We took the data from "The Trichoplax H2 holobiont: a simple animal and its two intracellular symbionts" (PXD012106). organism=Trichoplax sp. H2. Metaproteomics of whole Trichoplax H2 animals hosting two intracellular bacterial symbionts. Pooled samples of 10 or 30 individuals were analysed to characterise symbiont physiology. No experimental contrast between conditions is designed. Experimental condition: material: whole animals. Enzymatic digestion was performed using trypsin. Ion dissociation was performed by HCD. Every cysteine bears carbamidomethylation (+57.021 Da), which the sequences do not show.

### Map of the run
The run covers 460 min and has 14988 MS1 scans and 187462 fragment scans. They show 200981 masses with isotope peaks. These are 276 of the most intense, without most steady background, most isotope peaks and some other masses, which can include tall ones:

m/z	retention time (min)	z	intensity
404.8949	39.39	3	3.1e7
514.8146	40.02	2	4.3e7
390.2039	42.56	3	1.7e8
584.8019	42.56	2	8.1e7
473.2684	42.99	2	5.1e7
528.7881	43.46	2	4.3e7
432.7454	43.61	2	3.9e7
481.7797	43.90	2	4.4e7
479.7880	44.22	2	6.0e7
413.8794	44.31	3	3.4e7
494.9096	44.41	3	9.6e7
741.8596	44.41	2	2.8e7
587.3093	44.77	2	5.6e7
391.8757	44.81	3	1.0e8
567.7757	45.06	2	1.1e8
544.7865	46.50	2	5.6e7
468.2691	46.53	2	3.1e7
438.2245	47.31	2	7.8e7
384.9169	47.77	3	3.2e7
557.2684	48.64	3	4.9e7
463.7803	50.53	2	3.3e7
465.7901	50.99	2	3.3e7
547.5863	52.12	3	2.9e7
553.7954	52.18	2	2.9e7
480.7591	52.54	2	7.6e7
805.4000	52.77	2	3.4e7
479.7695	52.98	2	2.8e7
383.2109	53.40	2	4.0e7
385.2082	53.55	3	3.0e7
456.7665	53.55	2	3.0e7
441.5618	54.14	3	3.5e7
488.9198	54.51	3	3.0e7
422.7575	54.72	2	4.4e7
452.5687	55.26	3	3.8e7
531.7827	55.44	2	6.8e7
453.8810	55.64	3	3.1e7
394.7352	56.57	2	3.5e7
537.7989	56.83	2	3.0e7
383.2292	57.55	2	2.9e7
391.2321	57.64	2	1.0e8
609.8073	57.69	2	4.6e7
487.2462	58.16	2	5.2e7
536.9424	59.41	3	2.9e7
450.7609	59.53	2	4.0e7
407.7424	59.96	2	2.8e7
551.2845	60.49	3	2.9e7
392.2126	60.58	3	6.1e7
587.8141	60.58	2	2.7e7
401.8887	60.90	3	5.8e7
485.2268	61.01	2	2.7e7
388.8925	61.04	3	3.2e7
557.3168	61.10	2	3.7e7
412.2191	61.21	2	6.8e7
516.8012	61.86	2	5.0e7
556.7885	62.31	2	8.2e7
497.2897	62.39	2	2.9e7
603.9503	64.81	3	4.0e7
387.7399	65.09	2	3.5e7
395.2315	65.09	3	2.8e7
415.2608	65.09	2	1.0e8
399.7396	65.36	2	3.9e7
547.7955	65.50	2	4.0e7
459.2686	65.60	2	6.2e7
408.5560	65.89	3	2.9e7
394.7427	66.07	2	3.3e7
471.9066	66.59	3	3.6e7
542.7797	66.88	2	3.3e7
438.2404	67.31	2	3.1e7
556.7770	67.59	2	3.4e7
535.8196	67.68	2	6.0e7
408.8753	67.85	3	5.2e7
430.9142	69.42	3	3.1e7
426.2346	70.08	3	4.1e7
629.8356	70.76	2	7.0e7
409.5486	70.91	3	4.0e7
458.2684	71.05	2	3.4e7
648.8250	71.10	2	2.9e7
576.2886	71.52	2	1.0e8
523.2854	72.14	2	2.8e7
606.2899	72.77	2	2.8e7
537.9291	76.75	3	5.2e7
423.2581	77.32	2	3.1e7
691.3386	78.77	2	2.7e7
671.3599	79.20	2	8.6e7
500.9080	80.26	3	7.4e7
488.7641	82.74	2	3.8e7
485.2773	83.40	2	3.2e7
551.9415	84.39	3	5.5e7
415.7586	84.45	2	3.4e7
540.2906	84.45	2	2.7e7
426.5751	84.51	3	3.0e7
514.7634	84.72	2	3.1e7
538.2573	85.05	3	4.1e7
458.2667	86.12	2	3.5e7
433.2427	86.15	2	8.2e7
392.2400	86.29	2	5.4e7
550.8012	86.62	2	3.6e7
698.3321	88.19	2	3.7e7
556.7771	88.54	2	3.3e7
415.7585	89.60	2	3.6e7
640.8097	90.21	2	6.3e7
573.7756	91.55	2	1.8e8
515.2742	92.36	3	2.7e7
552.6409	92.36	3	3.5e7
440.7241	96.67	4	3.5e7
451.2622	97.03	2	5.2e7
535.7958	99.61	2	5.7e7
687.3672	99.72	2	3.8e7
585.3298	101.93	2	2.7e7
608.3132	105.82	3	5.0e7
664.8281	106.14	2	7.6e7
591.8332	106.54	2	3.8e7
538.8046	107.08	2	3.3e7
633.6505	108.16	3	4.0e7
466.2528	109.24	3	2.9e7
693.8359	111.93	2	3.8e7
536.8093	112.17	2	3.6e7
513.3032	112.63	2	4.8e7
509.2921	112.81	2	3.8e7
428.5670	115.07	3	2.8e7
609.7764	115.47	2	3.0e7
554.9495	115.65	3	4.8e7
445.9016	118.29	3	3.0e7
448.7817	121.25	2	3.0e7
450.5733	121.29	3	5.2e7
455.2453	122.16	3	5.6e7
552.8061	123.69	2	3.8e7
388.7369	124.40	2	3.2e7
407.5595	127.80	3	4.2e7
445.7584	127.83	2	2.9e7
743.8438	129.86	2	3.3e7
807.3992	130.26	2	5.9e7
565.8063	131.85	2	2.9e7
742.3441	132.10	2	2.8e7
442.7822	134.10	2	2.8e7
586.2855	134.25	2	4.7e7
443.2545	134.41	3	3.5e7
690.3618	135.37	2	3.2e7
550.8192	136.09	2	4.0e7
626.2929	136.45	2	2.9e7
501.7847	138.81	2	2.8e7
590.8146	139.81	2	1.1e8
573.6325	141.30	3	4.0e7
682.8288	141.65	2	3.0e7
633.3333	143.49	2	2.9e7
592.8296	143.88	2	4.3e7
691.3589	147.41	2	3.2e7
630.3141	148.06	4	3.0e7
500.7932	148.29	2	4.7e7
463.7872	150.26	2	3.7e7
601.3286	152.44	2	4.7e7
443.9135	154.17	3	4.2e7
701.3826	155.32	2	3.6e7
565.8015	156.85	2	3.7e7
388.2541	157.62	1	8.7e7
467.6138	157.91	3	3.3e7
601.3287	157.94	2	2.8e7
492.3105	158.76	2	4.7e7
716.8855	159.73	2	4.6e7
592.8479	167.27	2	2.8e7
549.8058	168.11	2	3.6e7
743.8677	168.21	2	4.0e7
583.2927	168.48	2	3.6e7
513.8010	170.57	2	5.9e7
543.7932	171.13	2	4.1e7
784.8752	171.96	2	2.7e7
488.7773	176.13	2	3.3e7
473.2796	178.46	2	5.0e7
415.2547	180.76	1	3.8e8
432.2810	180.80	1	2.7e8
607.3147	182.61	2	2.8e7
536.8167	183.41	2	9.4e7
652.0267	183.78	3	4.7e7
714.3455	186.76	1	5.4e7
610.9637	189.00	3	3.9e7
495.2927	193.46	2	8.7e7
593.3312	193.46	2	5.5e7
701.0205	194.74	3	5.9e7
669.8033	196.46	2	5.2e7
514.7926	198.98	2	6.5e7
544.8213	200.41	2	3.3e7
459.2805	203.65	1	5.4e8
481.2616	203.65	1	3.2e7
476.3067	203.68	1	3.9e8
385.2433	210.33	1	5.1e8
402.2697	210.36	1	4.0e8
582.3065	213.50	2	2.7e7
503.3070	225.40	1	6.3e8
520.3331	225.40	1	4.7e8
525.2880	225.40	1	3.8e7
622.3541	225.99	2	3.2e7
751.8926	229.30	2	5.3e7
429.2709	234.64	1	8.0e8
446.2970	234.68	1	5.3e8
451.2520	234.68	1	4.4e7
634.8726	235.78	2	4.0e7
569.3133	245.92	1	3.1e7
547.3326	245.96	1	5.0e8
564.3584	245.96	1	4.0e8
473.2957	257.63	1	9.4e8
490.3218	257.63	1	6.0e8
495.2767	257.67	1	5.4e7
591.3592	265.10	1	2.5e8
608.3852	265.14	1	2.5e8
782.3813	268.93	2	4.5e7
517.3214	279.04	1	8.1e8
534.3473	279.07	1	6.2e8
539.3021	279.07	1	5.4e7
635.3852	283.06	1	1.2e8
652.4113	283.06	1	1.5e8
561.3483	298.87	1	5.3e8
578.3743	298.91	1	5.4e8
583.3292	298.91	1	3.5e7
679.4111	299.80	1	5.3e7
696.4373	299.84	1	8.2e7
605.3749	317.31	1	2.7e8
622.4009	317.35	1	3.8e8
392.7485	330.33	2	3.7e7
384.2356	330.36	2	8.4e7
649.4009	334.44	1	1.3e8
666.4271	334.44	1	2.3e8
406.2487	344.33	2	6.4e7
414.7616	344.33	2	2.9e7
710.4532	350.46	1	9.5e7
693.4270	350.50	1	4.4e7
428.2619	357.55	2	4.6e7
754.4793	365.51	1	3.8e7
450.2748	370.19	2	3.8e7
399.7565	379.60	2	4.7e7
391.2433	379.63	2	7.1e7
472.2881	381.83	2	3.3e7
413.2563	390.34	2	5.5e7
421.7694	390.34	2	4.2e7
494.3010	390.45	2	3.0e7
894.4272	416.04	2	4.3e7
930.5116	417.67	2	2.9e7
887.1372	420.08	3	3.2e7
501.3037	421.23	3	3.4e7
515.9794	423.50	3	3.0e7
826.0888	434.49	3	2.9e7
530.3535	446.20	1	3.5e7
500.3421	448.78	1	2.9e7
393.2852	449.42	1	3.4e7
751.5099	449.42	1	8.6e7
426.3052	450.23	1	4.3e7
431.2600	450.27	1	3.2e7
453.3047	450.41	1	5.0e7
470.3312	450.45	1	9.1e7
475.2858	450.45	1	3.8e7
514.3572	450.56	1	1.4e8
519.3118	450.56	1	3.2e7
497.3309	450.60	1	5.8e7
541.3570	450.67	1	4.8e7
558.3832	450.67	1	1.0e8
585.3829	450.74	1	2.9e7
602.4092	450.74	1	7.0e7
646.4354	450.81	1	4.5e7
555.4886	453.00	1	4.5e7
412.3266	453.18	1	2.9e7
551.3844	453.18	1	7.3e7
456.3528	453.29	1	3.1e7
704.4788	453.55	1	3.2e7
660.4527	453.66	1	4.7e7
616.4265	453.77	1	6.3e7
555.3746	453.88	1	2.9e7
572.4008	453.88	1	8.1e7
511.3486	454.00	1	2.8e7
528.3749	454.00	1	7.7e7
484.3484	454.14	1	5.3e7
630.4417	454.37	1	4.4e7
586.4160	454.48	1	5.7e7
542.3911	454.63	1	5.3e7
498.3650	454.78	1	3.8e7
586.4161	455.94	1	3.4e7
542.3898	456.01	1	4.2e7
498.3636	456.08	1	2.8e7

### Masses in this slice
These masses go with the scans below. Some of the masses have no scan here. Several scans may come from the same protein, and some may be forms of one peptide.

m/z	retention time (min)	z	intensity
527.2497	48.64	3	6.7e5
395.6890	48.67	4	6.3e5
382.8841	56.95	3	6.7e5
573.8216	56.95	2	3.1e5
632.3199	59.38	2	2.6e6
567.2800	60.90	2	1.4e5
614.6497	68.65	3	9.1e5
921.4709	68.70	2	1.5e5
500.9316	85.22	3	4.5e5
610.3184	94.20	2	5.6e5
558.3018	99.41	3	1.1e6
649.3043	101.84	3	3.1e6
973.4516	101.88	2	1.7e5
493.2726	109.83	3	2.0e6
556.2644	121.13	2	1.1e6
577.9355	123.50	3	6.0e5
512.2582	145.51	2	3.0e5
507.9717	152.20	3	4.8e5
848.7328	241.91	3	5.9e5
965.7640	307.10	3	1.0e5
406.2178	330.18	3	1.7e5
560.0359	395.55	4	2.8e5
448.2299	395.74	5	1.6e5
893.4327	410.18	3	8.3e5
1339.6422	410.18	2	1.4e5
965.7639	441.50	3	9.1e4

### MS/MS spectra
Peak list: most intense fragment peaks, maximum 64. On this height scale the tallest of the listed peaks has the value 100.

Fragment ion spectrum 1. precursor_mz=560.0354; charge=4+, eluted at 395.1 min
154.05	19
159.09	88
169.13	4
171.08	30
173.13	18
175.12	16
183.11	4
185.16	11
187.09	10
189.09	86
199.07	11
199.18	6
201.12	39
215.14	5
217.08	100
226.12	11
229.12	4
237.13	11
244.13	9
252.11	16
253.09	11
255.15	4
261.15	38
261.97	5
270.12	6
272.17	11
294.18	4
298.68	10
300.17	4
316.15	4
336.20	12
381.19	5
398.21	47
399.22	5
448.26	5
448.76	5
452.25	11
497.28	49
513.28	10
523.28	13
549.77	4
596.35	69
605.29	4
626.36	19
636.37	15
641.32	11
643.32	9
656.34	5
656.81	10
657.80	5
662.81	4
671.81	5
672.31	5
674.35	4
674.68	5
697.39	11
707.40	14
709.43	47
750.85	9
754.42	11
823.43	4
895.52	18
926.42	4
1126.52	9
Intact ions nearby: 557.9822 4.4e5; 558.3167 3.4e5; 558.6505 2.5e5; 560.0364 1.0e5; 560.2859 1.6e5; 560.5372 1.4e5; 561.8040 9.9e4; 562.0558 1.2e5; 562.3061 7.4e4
Fragment annotation: immonium W (159.09); internal VT-CO (173.13); internal VT-H2O (183.11); a2 (189.09); b2-H2O (199.07); internal VT (201.12); b2 (217.08); internal EV (229.12); internal VH (237.13); y2-NH3 (244.13); internal HN (252.11); internal HD (253.09); y2 (261.15); internal LW-CO (272.17); y5++ (298.68); internal LW (300.17); b3 (316.15); internal VVH (336.20); y3-NH3 (381.19); y3 (398.21); y7++ (448.26); y4 (497.28); y5 (596.35); y16+++ (641.32); b12-H2O++ (662.81); b12++ (671.81); b12++ M+1 (672.31); y17+++ (674.35); y17+++ M+1 (674.68); y6 (709.43); y7 (895.52); b8 (926.42)
Interpretation: SEVTEHDKSESLWLVVHNK
Estimated confidence: confident
Also possible: none

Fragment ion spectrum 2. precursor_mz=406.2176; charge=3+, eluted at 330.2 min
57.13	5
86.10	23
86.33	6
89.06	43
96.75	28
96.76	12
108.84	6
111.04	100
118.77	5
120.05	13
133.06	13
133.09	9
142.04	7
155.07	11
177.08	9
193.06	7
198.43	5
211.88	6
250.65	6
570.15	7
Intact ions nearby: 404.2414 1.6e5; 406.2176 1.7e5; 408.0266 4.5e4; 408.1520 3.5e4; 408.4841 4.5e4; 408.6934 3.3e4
Fragment annotation: b5++ (250.65)
Interpretation: KSGARPGTAESR
Estimated confidence: doubtful
Also possible: none

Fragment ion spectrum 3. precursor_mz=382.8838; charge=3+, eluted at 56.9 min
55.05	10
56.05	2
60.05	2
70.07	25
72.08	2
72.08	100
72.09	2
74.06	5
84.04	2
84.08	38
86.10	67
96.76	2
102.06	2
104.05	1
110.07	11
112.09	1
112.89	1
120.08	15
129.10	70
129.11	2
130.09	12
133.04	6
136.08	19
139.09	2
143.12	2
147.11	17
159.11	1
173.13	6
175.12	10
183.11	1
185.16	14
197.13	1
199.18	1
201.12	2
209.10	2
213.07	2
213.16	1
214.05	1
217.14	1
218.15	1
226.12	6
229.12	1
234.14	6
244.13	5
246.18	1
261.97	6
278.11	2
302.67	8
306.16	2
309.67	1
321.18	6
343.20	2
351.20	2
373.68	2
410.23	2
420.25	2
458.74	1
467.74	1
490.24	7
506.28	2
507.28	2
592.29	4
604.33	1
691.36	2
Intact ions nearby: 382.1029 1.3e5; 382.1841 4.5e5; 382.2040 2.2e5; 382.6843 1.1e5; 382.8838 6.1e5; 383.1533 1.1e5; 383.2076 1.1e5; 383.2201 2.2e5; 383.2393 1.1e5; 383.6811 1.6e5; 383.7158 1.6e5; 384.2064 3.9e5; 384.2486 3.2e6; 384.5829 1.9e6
Fragment annotation: immonium S (60.05); immonium V (72.08); y1++ (74.06); immonium K-NH3 (84.08); immonium L/I (86.10); y1-H2O (129.10); y1-NH3 (130.09); y1 (147.11); a2 (185.16); internal LD-CO (201.12); b2 (213.16); internal LD (229.12); y2 (234.14); internal DK (244.13); y3 (321.18); internal DKV (343.20); y8++ (410.23); y4 (420.25); y9-H2O++ (458.74); y9++ (467.74); y6 (592.29); y7 (691.36)
Interpretation: VLDKVDGVSSK
Estimated confidence: confident
Also possible: none

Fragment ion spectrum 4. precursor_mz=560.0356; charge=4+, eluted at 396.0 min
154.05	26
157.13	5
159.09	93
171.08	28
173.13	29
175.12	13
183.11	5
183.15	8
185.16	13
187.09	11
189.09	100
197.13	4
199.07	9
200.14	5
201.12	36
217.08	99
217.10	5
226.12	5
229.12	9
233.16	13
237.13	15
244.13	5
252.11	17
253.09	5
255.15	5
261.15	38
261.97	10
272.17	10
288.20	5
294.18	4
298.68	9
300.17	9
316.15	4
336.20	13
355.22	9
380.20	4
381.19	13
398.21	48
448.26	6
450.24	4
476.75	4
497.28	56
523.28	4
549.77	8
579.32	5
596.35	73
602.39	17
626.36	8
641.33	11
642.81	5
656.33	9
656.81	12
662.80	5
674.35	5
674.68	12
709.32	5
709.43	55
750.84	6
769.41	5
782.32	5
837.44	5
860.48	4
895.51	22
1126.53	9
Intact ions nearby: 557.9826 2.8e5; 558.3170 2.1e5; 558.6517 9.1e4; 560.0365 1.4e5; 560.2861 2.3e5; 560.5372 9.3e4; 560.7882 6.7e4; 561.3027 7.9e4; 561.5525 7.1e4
The same precursor as scan 1. Recurring here: that scan's y4, y5, y5++, y6, y7, y7++, y16+++ and y17+++.
Fragment annotation: immonium W (159.09); internal VT-CO (173.13); internal VT-H2O (183.11); a2 (189.09); b2-H2O (199.07); internal VT (201.12); b2 (217.08); internal EV (229.12); internal VH (237.13); y2-NH3 (244.13); internal HN (252.11); internal HD (253.09); y2 (261.15); internal LW-CO (272.17); y5++ (298.68); internal LW (300.17); b3 (316.15); internal VVH (336.20); y6++ (355.22); y3-H2O (380.20); y3-NH3 (381.19); y3 (398.21); y7++ (448.26); internal VVHN (450.24); y4 (497.28); y5-NH3 (579.32); y5 (596.35); y16+++ (641.33); b12-H2O++ (662.80); y17+++ (674.35); y17+++ M+1 (674.68); y6 (709.43); y14-H2O++ (837.44); y7 (895.51)
Interpretation: SEVTEHDKSESLWLVVHNK
Estimated confidence: fairly confident
Also possible: none

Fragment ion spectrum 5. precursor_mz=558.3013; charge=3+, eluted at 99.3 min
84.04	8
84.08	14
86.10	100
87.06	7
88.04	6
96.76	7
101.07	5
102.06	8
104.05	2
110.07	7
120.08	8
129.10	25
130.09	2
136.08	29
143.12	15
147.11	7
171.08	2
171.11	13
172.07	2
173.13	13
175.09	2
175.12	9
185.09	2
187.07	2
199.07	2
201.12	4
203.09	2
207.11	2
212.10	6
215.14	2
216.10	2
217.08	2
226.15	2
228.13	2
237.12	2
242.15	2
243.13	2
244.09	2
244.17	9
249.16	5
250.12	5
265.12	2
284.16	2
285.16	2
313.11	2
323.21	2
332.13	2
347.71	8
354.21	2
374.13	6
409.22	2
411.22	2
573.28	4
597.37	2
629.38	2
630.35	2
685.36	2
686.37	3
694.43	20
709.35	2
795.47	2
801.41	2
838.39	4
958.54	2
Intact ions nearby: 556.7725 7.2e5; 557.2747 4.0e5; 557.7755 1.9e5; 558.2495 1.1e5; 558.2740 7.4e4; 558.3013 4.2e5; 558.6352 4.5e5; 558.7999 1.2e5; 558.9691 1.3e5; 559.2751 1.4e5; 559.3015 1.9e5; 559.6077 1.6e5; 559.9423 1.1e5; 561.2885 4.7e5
Fragment annotation: immonium E-H2O (84.04); immonium K-NH3 (84.08); immonium L/I (86.10); immonium N (87.06); immonium Q (101.07); immonium E (102.06); y1-H2O (129.10); y1-NH3 (130.09); immonium Y (136.08); a2 (143.12); y1 (147.11); b2 (171.11); internal GN (172.07); internal SL-CO (173.13); internal ES-H2O (199.07); internal SL (201.12); internal LT (215.14); internal NE-CO (216.10); internal ES (217.08); y2-H2O (226.15); internal TY-CO (237.12); y4-NH3++ (242.15); internal NE (244.09); y2 (244.17); internal TY (265.12); b3 (285.16); internal PPK (323.21); y6++ (347.71); y3-H2O (354.21); y5 (597.37); y11++ (630.35); y12-NH3++ (686.37); y6 (694.43); y7 (795.47); y8 (958.54)
Interpretation: LGNESLTYTPPKQPK
Estimated confidence: confident
Also possible: none

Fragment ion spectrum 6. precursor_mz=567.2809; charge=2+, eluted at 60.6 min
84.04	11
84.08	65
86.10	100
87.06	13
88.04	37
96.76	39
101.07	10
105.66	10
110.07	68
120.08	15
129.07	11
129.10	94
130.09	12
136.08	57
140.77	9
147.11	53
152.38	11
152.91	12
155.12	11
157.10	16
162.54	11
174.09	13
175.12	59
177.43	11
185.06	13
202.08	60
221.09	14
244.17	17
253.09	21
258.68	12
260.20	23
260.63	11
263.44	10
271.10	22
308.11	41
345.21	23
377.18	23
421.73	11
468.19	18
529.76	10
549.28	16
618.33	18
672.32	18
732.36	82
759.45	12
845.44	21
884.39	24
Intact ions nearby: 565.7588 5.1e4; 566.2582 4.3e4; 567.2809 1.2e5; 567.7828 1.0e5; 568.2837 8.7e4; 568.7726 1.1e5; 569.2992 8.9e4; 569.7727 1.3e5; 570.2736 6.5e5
Fragment annotation: immonium Q-NH3 (84.04); immonium L/I (86.10); a1 (87.06); immonium D (88.04); immonium Q (101.07); a2 (174.09); y1 (175.12); b2-NH3 (185.06); b2 (202.08); b3-H2O (271.10); y3 (377.18); y5 (618.33); y6 (732.36); y7 (845.44)
Interpretation: NSSINLQSDR
Estimated confidence: confident
Also possible: none

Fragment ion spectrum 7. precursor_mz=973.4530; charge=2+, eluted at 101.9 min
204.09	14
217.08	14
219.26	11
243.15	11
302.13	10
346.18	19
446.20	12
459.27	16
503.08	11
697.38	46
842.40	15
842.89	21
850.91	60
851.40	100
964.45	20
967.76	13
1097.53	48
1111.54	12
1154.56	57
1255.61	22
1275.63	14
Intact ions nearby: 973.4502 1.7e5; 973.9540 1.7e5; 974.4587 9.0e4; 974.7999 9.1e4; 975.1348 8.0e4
Fragment annotation: y3 (346.18); internal PSFN (446.20); y4 (459.27); y6 (697.38); y16-NH3++ (842.40); y16++ (850.91); y16++ M+1 (851.40); precursor-H2O++ (964.45); y10 (1097.53); y11 (1154.56); y12 (1255.61)
Interpretation: GSTPSFNTGPTSDHTLGNR
Estimated confidence: fairly confident
Also possible: none

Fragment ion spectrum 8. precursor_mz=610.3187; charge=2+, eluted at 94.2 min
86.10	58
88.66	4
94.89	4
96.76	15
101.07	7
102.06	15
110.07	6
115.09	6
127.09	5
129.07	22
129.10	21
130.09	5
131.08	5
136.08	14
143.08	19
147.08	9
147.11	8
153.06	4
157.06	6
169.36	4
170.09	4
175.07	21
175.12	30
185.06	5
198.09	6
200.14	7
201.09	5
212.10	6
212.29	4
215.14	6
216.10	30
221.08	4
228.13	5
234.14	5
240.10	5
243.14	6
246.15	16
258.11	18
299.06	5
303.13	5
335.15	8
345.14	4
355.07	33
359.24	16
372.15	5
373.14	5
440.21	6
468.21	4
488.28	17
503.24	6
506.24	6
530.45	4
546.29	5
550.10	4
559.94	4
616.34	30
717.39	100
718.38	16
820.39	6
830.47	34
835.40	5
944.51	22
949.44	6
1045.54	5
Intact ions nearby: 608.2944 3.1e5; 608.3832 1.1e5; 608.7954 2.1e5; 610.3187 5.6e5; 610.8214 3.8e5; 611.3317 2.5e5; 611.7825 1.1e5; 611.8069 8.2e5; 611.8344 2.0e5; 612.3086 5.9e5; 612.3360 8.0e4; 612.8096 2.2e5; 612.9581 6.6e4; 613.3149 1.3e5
Fragment annotation: immonium L/I (86.10); immonium Q (101.07); immonium E (102.06); a2 (147.08); b2-H2O (157.06); b2 (175.07); y1 (175.12); internal TN-H2O (198.09); internal NL-CO (200.14); internal LT (215.14); internal TN (216.10); internal NL (228.13); internal EI (243.14); y2 (246.15); b3-H2O (258.11); internal STN (303.13); y3 (359.24); b4-H2O (372.15); y4 (488.28); b5 (503.24); y5 (616.34); y6 (717.39); y7 (830.47); y8 (944.51)
Interpretation: SSTNLTQEIAR
Estimated confidence: confident
Also possible: none

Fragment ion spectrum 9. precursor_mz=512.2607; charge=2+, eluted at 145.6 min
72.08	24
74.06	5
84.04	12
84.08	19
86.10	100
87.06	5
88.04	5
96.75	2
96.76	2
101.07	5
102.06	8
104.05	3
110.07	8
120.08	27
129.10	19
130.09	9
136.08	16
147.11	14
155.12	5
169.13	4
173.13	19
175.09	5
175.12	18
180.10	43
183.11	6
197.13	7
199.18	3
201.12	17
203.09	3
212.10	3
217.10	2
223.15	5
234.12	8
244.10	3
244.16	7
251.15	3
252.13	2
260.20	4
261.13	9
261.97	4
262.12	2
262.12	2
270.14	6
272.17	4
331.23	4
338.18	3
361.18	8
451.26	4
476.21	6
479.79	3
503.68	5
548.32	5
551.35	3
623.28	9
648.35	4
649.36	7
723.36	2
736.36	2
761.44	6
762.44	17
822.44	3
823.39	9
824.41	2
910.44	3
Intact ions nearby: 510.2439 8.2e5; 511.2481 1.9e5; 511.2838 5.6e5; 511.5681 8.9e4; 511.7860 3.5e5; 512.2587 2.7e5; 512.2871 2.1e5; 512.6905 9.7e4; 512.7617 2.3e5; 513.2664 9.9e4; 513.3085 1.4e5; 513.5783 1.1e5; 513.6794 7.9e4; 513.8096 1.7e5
Fragment annotation: immonium L/I (86.10); immonium D (88.04); immonium F (120.08); a2 (173.13); y1 (175.12); b2-H2O (183.11); b2 (201.12); b3-H2O (270.14); y3 (361.18); y4 (476.21); y5 (623.28); y6 (736.36); y7 (823.39)
Interpretation: LSSLFDADR
Estimated confidence: confident
Also possible: none

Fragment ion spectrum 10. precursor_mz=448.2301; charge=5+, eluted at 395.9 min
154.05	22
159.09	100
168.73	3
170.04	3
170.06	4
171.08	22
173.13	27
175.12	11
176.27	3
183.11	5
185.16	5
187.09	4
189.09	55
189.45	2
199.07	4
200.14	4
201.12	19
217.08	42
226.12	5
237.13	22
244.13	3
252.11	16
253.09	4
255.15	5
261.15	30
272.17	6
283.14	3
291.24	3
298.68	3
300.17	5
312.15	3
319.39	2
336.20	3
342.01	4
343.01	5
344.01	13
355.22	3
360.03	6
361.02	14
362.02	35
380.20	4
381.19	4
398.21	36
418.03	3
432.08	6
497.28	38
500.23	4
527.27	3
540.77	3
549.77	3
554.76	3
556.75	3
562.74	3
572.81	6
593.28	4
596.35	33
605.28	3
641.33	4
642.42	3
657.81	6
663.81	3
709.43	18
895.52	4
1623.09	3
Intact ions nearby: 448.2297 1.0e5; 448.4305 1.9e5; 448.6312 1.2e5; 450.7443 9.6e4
The same neutral mass as scan 4, at another charge and at about the same time. Recurring here: scan 4's y3, y4, y5, y5++, y6, y6++, y7 and y16+++.
Fragment annotation: immonium W (159.09); internal VT-CO (173.13); internal VT-H2O (183.11); a2 (189.09); b2-H2O (199.07); internal VT (201.12); b2 (217.08); internal VH (237.13); y2-NH3 (244.13); internal HN (252.11); internal HD (253.09); y2 (261.15); internal LW-CO (272.17); y5++ (298.68); internal LW (300.17); internal VVH (336.20); y6++ (355.22); y3-H2O (380.20); y3-NH3 (381.19); y3 (398.21); y4 (497.28); b10-H2O++ (562.74); y5 (596.35); y16+++ (641.33); y6 (709.43); y7 (895.52)
Interpretation: SEVTEHDKSESLWLVVHNK
Estimated confidence: fairly confident
Also possible: none

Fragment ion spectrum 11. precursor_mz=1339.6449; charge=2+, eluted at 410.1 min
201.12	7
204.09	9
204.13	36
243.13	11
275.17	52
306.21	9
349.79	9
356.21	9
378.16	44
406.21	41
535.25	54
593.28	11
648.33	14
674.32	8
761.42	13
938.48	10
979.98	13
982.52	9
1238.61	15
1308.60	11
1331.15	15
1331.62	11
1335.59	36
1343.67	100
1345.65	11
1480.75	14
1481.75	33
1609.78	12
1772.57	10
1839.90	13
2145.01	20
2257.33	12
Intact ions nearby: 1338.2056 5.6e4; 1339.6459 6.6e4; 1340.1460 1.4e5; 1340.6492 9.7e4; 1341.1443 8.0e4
Fragment annotation: y2 (204.13); internal EI (243.13); y3 (275.17); internal EIL (356.21); b3 (378.16); y4 (406.21); y5 (535.25); y6 (648.33); b6-H2O (674.32); y7 (761.42); precursor-NH3++ (1331.15); b11 (1335.59); y13 (1343.67); y14 (1480.75); y15 (1609.78); y17 (1839.90)
Interpretation: VYDVTNFMVEHPGGEEILLEMAGK
Estimated confidence: fairly confident
Also possible: none

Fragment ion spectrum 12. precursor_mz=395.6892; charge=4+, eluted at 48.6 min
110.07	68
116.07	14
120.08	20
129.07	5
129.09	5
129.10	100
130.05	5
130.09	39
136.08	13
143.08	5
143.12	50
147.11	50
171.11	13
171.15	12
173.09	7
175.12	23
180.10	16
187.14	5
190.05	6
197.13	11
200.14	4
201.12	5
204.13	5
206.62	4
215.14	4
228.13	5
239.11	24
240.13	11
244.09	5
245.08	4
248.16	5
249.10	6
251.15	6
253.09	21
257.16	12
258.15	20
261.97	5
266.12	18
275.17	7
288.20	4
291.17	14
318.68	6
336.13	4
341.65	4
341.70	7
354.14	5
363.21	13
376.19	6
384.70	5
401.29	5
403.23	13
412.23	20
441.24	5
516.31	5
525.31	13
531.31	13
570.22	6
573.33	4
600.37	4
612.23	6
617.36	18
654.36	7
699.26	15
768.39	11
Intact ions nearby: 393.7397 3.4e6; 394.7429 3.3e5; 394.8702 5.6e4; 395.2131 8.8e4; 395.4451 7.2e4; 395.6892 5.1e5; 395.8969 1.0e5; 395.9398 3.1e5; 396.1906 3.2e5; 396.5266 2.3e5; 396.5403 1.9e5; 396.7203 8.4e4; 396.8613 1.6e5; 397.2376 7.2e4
Fragment annotation: immonium H (110.07); y1-H2O (129.10); y1-NH3 (130.09); y1 (147.11); y3++ (206.62); y2-H2O (257.16); y2-NH3 (258.15); y2 (275.17); y5-H2O++ (318.68); internal THD-H2O (336.13); internal THD (354.14); y6-NH3++ (376.19); y6++ (384.70); y3 (412.23); y7++ (441.24); y4 (525.31); b5 (570.22); y5 (654.36); b6 (699.26); y6 (768.39)
Interpretation: STHDEELNELHQK
Estimated confidence: confident
Also possible: none

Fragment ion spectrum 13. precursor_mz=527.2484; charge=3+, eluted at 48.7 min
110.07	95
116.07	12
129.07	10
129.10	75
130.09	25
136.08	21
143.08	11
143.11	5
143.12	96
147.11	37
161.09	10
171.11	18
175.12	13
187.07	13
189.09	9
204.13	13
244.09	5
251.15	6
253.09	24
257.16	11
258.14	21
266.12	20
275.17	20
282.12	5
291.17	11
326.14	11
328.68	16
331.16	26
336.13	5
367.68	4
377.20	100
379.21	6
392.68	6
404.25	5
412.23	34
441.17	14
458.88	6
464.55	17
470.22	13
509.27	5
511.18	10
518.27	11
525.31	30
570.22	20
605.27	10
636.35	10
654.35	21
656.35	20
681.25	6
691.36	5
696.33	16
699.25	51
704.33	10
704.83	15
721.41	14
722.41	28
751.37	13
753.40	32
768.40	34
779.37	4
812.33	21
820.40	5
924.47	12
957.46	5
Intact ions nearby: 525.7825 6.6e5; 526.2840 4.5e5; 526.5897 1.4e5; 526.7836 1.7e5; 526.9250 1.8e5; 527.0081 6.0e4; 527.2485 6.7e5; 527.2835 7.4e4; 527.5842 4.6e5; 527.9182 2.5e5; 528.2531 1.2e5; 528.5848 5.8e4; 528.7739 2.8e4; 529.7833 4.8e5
The same neutral mass as scan 12, at another charge and at about the same time. The peaks in common include that scan's b5, b6, y1, y2, y3, y4, y5 and y6.
Fragment annotation: immonium H (110.07); y1-H2O (129.10); y1-NH3 (130.09); y1 (147.11); a2 (161.09); b2 (189.09); y2-H2O (257.16); y2-NH3 (258.14); y2 (275.17); b3 (326.14); internal LHQ (379.21); y3 (412.23); b4 (441.17); y11+++ (464.55); internal HDEE (511.18); y4 (525.31); b5 (570.22); y5-H2O (636.35); y5 (654.35); b6-H2O (681.25); y11++ (696.33); b6 (699.25); y6-NH3 (751.37); y6 (768.40); b7 (812.33)
Interpretation: STHDEELNELHQK
Estimated confidence: confident
Also possible: none

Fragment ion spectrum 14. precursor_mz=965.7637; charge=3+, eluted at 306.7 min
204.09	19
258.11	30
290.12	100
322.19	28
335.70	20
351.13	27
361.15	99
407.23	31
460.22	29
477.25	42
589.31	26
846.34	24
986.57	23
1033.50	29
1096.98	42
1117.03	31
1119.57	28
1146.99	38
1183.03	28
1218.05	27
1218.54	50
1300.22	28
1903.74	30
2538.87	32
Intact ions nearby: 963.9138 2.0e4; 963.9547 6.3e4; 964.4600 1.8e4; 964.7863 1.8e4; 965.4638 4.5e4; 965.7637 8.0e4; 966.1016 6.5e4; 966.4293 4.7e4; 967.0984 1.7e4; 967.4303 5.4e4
Fragment annotation: b3 (290.12); b4 (361.15); b5 (460.22); y4 (477.25); y21++ (1146.99)
Interpretation: TGMAVAATLCINDEGDMHGVSTADCAVK isolated at M+1
Estimated confidence: doubtful
Also possible: none

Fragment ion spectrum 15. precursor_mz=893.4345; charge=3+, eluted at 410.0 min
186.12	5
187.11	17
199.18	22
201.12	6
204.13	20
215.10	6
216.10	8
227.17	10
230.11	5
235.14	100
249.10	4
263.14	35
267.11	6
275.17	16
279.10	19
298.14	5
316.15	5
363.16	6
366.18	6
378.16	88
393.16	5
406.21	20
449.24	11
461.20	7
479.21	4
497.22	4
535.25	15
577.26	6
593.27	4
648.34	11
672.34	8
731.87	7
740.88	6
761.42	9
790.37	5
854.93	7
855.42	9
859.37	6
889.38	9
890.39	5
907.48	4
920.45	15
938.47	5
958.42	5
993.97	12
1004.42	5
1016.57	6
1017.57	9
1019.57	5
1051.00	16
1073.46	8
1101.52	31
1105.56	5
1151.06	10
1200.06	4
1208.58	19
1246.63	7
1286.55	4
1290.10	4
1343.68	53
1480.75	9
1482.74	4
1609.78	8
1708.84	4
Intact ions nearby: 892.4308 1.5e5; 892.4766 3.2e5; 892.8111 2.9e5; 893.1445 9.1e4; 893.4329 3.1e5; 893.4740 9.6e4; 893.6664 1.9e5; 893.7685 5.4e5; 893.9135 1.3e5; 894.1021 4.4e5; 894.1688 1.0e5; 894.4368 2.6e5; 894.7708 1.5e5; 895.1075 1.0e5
The same neutral mass as scan 11, in a different charge state and at about the same time. The peaks in common include that scan's y3, y4, y5, y6, y7, y13, y14 and y15.
Fragment annotation: y2-H2O (186.12); y2-NH3 (187.11); internal IL-CO (199.18); internal VT (201.12); y2 (204.13); internal DV (215.10); internal TN (216.10); internal IL (227.17); a2 (235.14); internal EH-H2O (249.10); b2 (263.14); internal EH (267.11); y3 (275.17); internal YD (279.10); internal DVT-H2O (298.14); internal DVT (316.15); internal TNF (363.16); internal VEH (366.18); b3 (378.16); internal NFM (393.16); y4 (406.21); internal YDVT (479.21); internal MVEH (497.22); y5 (535.25); y6 (648.34); y13++ (672.34); y14-H2O++ (731.87); y14++ (740.88); y7 (761.42); y16++ (854.93); y17++ (920.45); y18++ (993.97); y19++ (1051.00); y20++ (1101.52); y21++ (1151.06); y22-NH3++ (1200.06); y22++ (1208.58); y12 (1246.63); y23++ (1290.10); y13 (1343.68); y14 (1480.75); y15 (1609.78); y16 (1708.84)
Interpretation: VYDVTNFMVEHPGGEEILLEMAGK
Estimated confidence: confident
Also possible: none

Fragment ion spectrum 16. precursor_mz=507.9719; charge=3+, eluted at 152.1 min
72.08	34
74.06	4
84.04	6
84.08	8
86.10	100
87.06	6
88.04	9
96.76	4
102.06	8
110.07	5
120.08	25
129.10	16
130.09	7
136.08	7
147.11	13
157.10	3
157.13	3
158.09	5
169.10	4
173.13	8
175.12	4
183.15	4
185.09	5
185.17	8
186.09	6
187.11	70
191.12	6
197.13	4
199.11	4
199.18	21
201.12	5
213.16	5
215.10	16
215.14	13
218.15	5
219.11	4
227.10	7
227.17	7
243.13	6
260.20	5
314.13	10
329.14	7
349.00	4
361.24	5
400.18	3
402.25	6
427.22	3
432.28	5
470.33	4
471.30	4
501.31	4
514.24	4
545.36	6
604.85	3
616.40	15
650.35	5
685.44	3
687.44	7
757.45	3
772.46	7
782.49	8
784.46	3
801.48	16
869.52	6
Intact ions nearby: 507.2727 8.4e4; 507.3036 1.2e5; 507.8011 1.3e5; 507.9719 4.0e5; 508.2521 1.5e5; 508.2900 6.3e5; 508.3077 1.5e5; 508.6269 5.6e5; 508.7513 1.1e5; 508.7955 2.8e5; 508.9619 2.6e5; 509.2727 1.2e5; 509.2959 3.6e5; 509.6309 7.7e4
Fragment annotation: y1++ (74.06); immonium E-H2O (84.04); immonium K-NH3 (84.08); immonium L/I (86.10); immonium E (102.06); y1-H2O (129.10); y1-NH3 (130.09); y1 (147.11); a2 (199.18); b2 (227.17); internal SPE (314.13); internal ISPE (427.22); y4 (471.30); y11++ (604.85); y6 (685.44); y7 (782.49); y8 (869.52)
Interpretation: IISPEISPTIARPK
Estimated confidence: confident
Also possible: none

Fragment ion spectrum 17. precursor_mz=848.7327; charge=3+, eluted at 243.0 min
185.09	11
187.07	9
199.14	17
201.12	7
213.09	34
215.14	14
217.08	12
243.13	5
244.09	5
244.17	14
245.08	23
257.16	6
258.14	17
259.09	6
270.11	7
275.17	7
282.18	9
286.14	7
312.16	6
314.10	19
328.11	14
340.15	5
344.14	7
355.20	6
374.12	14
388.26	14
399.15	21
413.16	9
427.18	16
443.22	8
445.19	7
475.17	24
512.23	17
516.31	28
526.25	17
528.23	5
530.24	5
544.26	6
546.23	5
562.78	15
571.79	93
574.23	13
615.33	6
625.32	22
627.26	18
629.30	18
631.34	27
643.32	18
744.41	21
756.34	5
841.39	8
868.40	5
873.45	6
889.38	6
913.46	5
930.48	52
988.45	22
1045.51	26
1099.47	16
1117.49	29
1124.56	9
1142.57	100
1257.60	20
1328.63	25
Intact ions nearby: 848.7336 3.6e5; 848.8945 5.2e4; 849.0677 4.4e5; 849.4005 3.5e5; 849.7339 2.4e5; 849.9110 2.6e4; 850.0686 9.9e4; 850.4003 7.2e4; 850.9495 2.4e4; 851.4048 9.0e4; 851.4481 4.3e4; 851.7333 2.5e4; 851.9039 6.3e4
Fragment annotation: none
Interpretation: unidentified

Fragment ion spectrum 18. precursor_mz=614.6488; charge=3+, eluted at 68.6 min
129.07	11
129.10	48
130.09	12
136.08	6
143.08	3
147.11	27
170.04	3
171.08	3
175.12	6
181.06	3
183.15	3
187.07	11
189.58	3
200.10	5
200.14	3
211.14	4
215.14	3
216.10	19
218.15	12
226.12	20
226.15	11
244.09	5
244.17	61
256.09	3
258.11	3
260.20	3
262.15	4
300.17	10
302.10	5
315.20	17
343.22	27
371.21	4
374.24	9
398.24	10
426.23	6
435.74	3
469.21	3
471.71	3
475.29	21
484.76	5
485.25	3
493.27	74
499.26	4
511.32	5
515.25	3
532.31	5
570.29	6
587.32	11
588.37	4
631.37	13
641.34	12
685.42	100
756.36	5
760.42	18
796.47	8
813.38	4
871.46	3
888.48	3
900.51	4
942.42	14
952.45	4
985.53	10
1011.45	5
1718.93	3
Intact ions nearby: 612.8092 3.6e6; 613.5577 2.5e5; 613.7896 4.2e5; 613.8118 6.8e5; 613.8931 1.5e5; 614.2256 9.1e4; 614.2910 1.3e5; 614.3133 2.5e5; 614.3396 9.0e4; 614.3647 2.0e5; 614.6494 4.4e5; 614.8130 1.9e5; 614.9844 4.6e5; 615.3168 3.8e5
Fragment annotation: y1-H2O (129.10); y1-NH3 (130.09); y1 (147.11); b2-NH3 (226.12); internal ADG (244.09); internal AAD (258.11); y2 (260.20); internal DGE (302.10); y6++ (343.22); b3 (371.21); y3 (374.24); y7-H2O++ (398.24); internal SQPL (426.23); b9++ (471.71); y4 (475.29); b4 (499.26); b5 (570.29); y5 (588.37); b6 (641.34); y6 (685.42); b7 (756.36); b8 (813.38); y8 (900.51); b9 (942.42); b10-H2O (1011.45)
Interpretation: KNQQAADGESQPLTNLK
Estimated confidence: confident
Also possible: none

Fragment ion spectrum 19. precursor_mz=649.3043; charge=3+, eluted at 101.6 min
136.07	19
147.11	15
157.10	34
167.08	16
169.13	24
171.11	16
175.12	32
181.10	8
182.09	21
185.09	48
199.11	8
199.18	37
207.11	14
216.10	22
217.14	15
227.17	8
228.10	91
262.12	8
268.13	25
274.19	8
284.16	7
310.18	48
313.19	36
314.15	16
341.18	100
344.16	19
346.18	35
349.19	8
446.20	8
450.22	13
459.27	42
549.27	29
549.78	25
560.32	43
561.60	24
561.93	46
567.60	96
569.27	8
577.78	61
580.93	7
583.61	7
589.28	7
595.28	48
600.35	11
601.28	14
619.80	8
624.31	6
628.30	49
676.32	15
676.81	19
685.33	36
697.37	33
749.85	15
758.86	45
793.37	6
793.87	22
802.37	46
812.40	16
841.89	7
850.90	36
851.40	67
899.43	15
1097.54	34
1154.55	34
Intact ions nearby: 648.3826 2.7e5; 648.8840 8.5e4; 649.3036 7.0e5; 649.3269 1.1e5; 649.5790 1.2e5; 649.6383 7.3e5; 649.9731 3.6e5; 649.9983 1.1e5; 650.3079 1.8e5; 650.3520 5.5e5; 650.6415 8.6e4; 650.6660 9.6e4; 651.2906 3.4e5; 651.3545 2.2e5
Same neutral mass as scan 7, in a different charge state and at about the same time. The peaks in common include that scan's y3, y4, y6, y10, y11 and y16++.
Fragment annotation: internal PS-CO (157.10); internal PS-H2O (167.08); internal LG (171.11); y1 (175.12); internal TP-H2O (181.10); internal PS (185.09); internal TP (199.11); internal NT (216.10); b3-H2O (228.10); internal FN (262.12); y3 (346.18); y6++ (349.19); internal PSFN (446.20); y8++ (450.22); y4 (459.27); y10++ (549.27); y5 (560.32); y16+++ (567.60); y11-NH3++ (569.27); y11++ (577.78); y17+++ (601.28); y12-NH3++ (619.80); y12++ (628.30); y13-H2O++ (676.32); y13-NH3++ (676.81); y13++ (685.33); y6 (697.37); y14-H2O++ (749.85); y14++ (758.86); y15-H2O++ (793.37); y15-NH3++ (793.87); y15++ (802.37); y7 (812.40); y16-H2O++ (841.89); y16++ (850.90); y16++ M+1 (851.40); y8 (899.43); y10 (1097.54); y11 (1154.55)
Interpretation: GSTPSFNTGPTSDHTLGNR
Estimated confidence: confident
Also possible: none

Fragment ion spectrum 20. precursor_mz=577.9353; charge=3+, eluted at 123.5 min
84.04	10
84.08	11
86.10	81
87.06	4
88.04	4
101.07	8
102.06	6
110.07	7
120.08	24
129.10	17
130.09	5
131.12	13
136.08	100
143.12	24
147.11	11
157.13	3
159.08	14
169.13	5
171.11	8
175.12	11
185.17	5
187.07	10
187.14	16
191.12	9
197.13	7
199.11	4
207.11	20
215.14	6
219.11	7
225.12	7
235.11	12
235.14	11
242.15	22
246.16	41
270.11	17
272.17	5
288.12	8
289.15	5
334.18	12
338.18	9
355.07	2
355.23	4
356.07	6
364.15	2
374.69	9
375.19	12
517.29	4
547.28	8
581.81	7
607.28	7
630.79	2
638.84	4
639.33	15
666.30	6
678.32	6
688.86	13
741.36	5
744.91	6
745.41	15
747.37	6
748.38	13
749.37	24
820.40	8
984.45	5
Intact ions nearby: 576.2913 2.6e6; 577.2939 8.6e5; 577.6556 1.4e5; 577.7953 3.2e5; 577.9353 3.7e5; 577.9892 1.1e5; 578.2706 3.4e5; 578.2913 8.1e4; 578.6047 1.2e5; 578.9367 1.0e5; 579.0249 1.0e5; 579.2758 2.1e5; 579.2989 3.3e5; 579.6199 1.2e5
Fragment annotation: immonium E-H2O (84.04); immonium L/I (86.10); immonium N (87.06); a1 (88.04); immonium E (102.06); immonium H (110.07); immonium F (120.08); a2 (159.08); y1 (175.12); b2 (187.07); y2 (246.16); b3-H2O (270.11); b3 (288.12); y5 (547.28); y11++ (630.79); y12++ (666.30); y7 (741.36); y9 (984.45)
Interpretation: DATIAFEENGHSVDAR
Estimated confidence: confident
Also possible: none

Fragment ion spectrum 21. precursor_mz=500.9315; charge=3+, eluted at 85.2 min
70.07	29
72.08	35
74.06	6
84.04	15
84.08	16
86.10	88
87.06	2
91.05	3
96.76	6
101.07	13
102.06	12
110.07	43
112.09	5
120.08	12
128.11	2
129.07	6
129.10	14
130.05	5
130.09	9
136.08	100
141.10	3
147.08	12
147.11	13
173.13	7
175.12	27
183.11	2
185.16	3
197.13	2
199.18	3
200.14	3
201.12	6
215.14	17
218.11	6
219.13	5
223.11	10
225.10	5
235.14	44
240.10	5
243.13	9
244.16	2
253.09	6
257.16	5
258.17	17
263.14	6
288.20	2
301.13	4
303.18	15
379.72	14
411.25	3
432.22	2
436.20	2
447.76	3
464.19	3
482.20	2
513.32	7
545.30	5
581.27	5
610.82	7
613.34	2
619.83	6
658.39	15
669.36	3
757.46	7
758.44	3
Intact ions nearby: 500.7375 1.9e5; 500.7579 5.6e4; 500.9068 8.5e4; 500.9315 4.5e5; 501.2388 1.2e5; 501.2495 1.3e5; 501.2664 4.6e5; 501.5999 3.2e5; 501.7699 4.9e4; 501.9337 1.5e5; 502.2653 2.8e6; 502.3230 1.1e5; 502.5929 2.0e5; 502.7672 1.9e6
Fragment annotation: immonium V (72.08); immonium E-H2O (84.04); immonium L/I (86.10); immonium Q (101.07); immonium E (102.06); immonium H (110.07); immonium R-NH3 (112.09); immonium Y (136.08); y1 (175.12); internal LE-CO (215.14); internal SH (225.10); a2 (235.14); internal LE (243.13); b2 (263.14); y2 (303.18); y3 (432.22); y7++ (447.76); internal EQSH (482.20); y4 (545.30); y10-H2O++ (610.82); y10++ (619.83); y5 (658.39); y11++ (669.36); y6 (757.46)
Interpretation: YVEQSHVILEQR
Estimated confidence: confident
Also possible: none

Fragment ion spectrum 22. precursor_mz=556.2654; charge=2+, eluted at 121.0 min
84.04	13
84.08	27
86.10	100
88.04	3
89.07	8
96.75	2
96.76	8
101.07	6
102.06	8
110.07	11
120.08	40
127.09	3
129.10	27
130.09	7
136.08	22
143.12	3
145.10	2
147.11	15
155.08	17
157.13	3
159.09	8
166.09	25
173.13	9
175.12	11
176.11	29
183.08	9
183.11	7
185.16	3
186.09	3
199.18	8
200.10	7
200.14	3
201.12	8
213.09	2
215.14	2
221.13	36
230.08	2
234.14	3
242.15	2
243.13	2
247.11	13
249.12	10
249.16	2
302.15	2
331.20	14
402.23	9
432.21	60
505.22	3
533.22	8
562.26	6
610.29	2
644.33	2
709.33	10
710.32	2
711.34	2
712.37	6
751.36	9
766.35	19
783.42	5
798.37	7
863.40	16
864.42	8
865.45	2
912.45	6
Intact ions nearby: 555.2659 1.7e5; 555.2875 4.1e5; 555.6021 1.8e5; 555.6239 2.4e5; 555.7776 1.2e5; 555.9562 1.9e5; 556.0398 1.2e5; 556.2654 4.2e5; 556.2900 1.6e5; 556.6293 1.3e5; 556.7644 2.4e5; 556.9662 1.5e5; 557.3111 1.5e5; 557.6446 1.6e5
Fragment annotation: immonium K-NH3 (84.08); immonium F (120.08); y1-H2O (129.10); y1-NH3 (130.09); y1 (147.11); a2 (221.13); y2 (234.14); b2 (249.12); internal PGF (302.15); y3 (331.20); y4 (402.23); y8++ (432.21); internal PGFCA (533.22); y5 (562.26); y6 (709.33); y7 (766.35); y8 (863.40)
Interpretation: FTPGFCAPSK
Estimated confidence: confident
Also possible: none

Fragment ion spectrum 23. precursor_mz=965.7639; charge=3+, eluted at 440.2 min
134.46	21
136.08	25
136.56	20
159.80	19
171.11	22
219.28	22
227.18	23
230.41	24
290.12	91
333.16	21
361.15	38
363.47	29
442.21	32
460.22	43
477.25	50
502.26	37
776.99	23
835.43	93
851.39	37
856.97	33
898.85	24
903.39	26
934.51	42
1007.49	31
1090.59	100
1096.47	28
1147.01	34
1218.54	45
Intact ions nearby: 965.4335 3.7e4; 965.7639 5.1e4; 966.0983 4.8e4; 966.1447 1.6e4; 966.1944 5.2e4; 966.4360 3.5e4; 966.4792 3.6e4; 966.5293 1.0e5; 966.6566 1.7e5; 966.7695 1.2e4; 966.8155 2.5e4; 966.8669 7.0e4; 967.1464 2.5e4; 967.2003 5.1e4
Fragment annotation: b3 (290.12); a4 (333.16); b4 (361.15); b5-H2O (442.21); b5 (460.22); y4 (477.25); y8 (851.39); y10 (1007.49); y20++ (1096.47); y21++ (1147.01)
Interpretation: TGMAVAATLCINDEGDMHGVSTADCAVK isolated at M+1
Estimated confidence: fairly confident
Also possible: none

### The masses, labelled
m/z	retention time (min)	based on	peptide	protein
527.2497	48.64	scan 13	STHDEELNELHQK	peptidylprolyl isomerase (B3RP42)
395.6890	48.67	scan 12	STHDEELNELHQK	peptidylprolyl isomerase (B3RP42)
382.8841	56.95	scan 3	VLDKVDGVSSK	peptidylprolyl isomerase (B3RP42)
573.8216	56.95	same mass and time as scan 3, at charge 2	VLDKVDGVSSK	peptidylprolyl isomerase (B3RP42)
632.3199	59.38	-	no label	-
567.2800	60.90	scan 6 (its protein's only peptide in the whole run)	NSSINLQSDR	Mini-chromosome maintenance complex-binding protein (B3S953) (rests on one peptide)
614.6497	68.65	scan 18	KNQQAADGESQPLTNLK	peptidylprolyl isomerase (B3RP42)
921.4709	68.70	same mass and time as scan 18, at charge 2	KNQQAADGESQPLTNLK	peptidylprolyl isomerase (B3RP42)
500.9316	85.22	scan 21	YVEQSHVILEQR	peptidylprolyl isomerase (B3RP42)
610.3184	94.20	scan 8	SSTNLTQEIAR	peptidylprolyl isomerase (B3RP42)
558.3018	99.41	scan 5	LGNESLTYTPPKQPK	peptidylprolyl isomerase (B3RP42)
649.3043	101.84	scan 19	GSTPSFNTGPTSDHTLGNR	MAM domain-containing protein (B3S5T9)
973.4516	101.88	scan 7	GSTPSFNTGPTSDHTLGNR	MAM domain-containing protein (B3S5T9)
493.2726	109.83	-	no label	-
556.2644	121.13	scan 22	FTPGFCAPSK	MAM domain-containing protein (B3S5T9)
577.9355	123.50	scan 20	DATIAFEENGHSVDAR	Cytochrome b5 (B3SCI3)
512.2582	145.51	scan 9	LSSLFDADR	peptidylprolyl isomerase (B3RP42)
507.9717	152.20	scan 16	IISPEISPTIARPK	MAM domain-containing protein (B3S5T9)
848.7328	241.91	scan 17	no label	-
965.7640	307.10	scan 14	TGMAVAATLCINDEGDMHGVSTADCAVK isolated at M+1 (only a guess)	Hcy-binding domain-containing protein (B3RR62), if the peptide is right
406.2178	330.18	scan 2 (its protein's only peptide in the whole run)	KSGARPGTAESR (only a guess)	Inositol 1,4,5-trisphosphate receptor (B3RUD1), if the peptide is right (rests on one peptide)
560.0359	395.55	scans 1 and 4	SEVTEHDKSESLWLVVHNK	Cytochrome b5 (B3SCI3)
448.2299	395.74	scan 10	SEVTEHDKSESLWLVVHNK	Cytochrome b5 (B3SCI3)
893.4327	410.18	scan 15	VYDVTNFMVEHPGGEEILLEMAGK	Cytochrome b5 (B3SCI3)
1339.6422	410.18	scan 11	VYDVTNFMVEHPGGEEILLEMAGK	Cytochrome b5 (B3SCI3)
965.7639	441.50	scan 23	TGMAVAATLCINDEGDMHGVSTADCAVK isolated at M+1	Hcy-binding domain-containing protein (B3RR62)

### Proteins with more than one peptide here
- Scans 1, 4, 10, 11, 15 and 20: 3 peptides of Cytochrome b5 (TRIADDRAFT_9293, B3SCI3, Trichoplax adhaerens). These scans cover residues 6-64 of its 75 residues.
- Scans 3, 5, 8, 9, 12, 13, 18 and 21: 7 peptides of peptidylprolyl isomerase (TRIADDRAFT_53397, B3RP42, Trichoplax adhaerens). These scans cover residues 26-34, 39-70, 482-492, 559-570, 720-732 and 738-748 of its 1075 residues.
- Scans 7, 16, 19 and 22: 3 peptides of MAM domain-containing protein (TRIADDRAFT_59473, B3S5T9, Trichoplax adhaerens). These scans cover residues 1189-1198, 1772-1785 and 1898-1916 of its 2234 residues.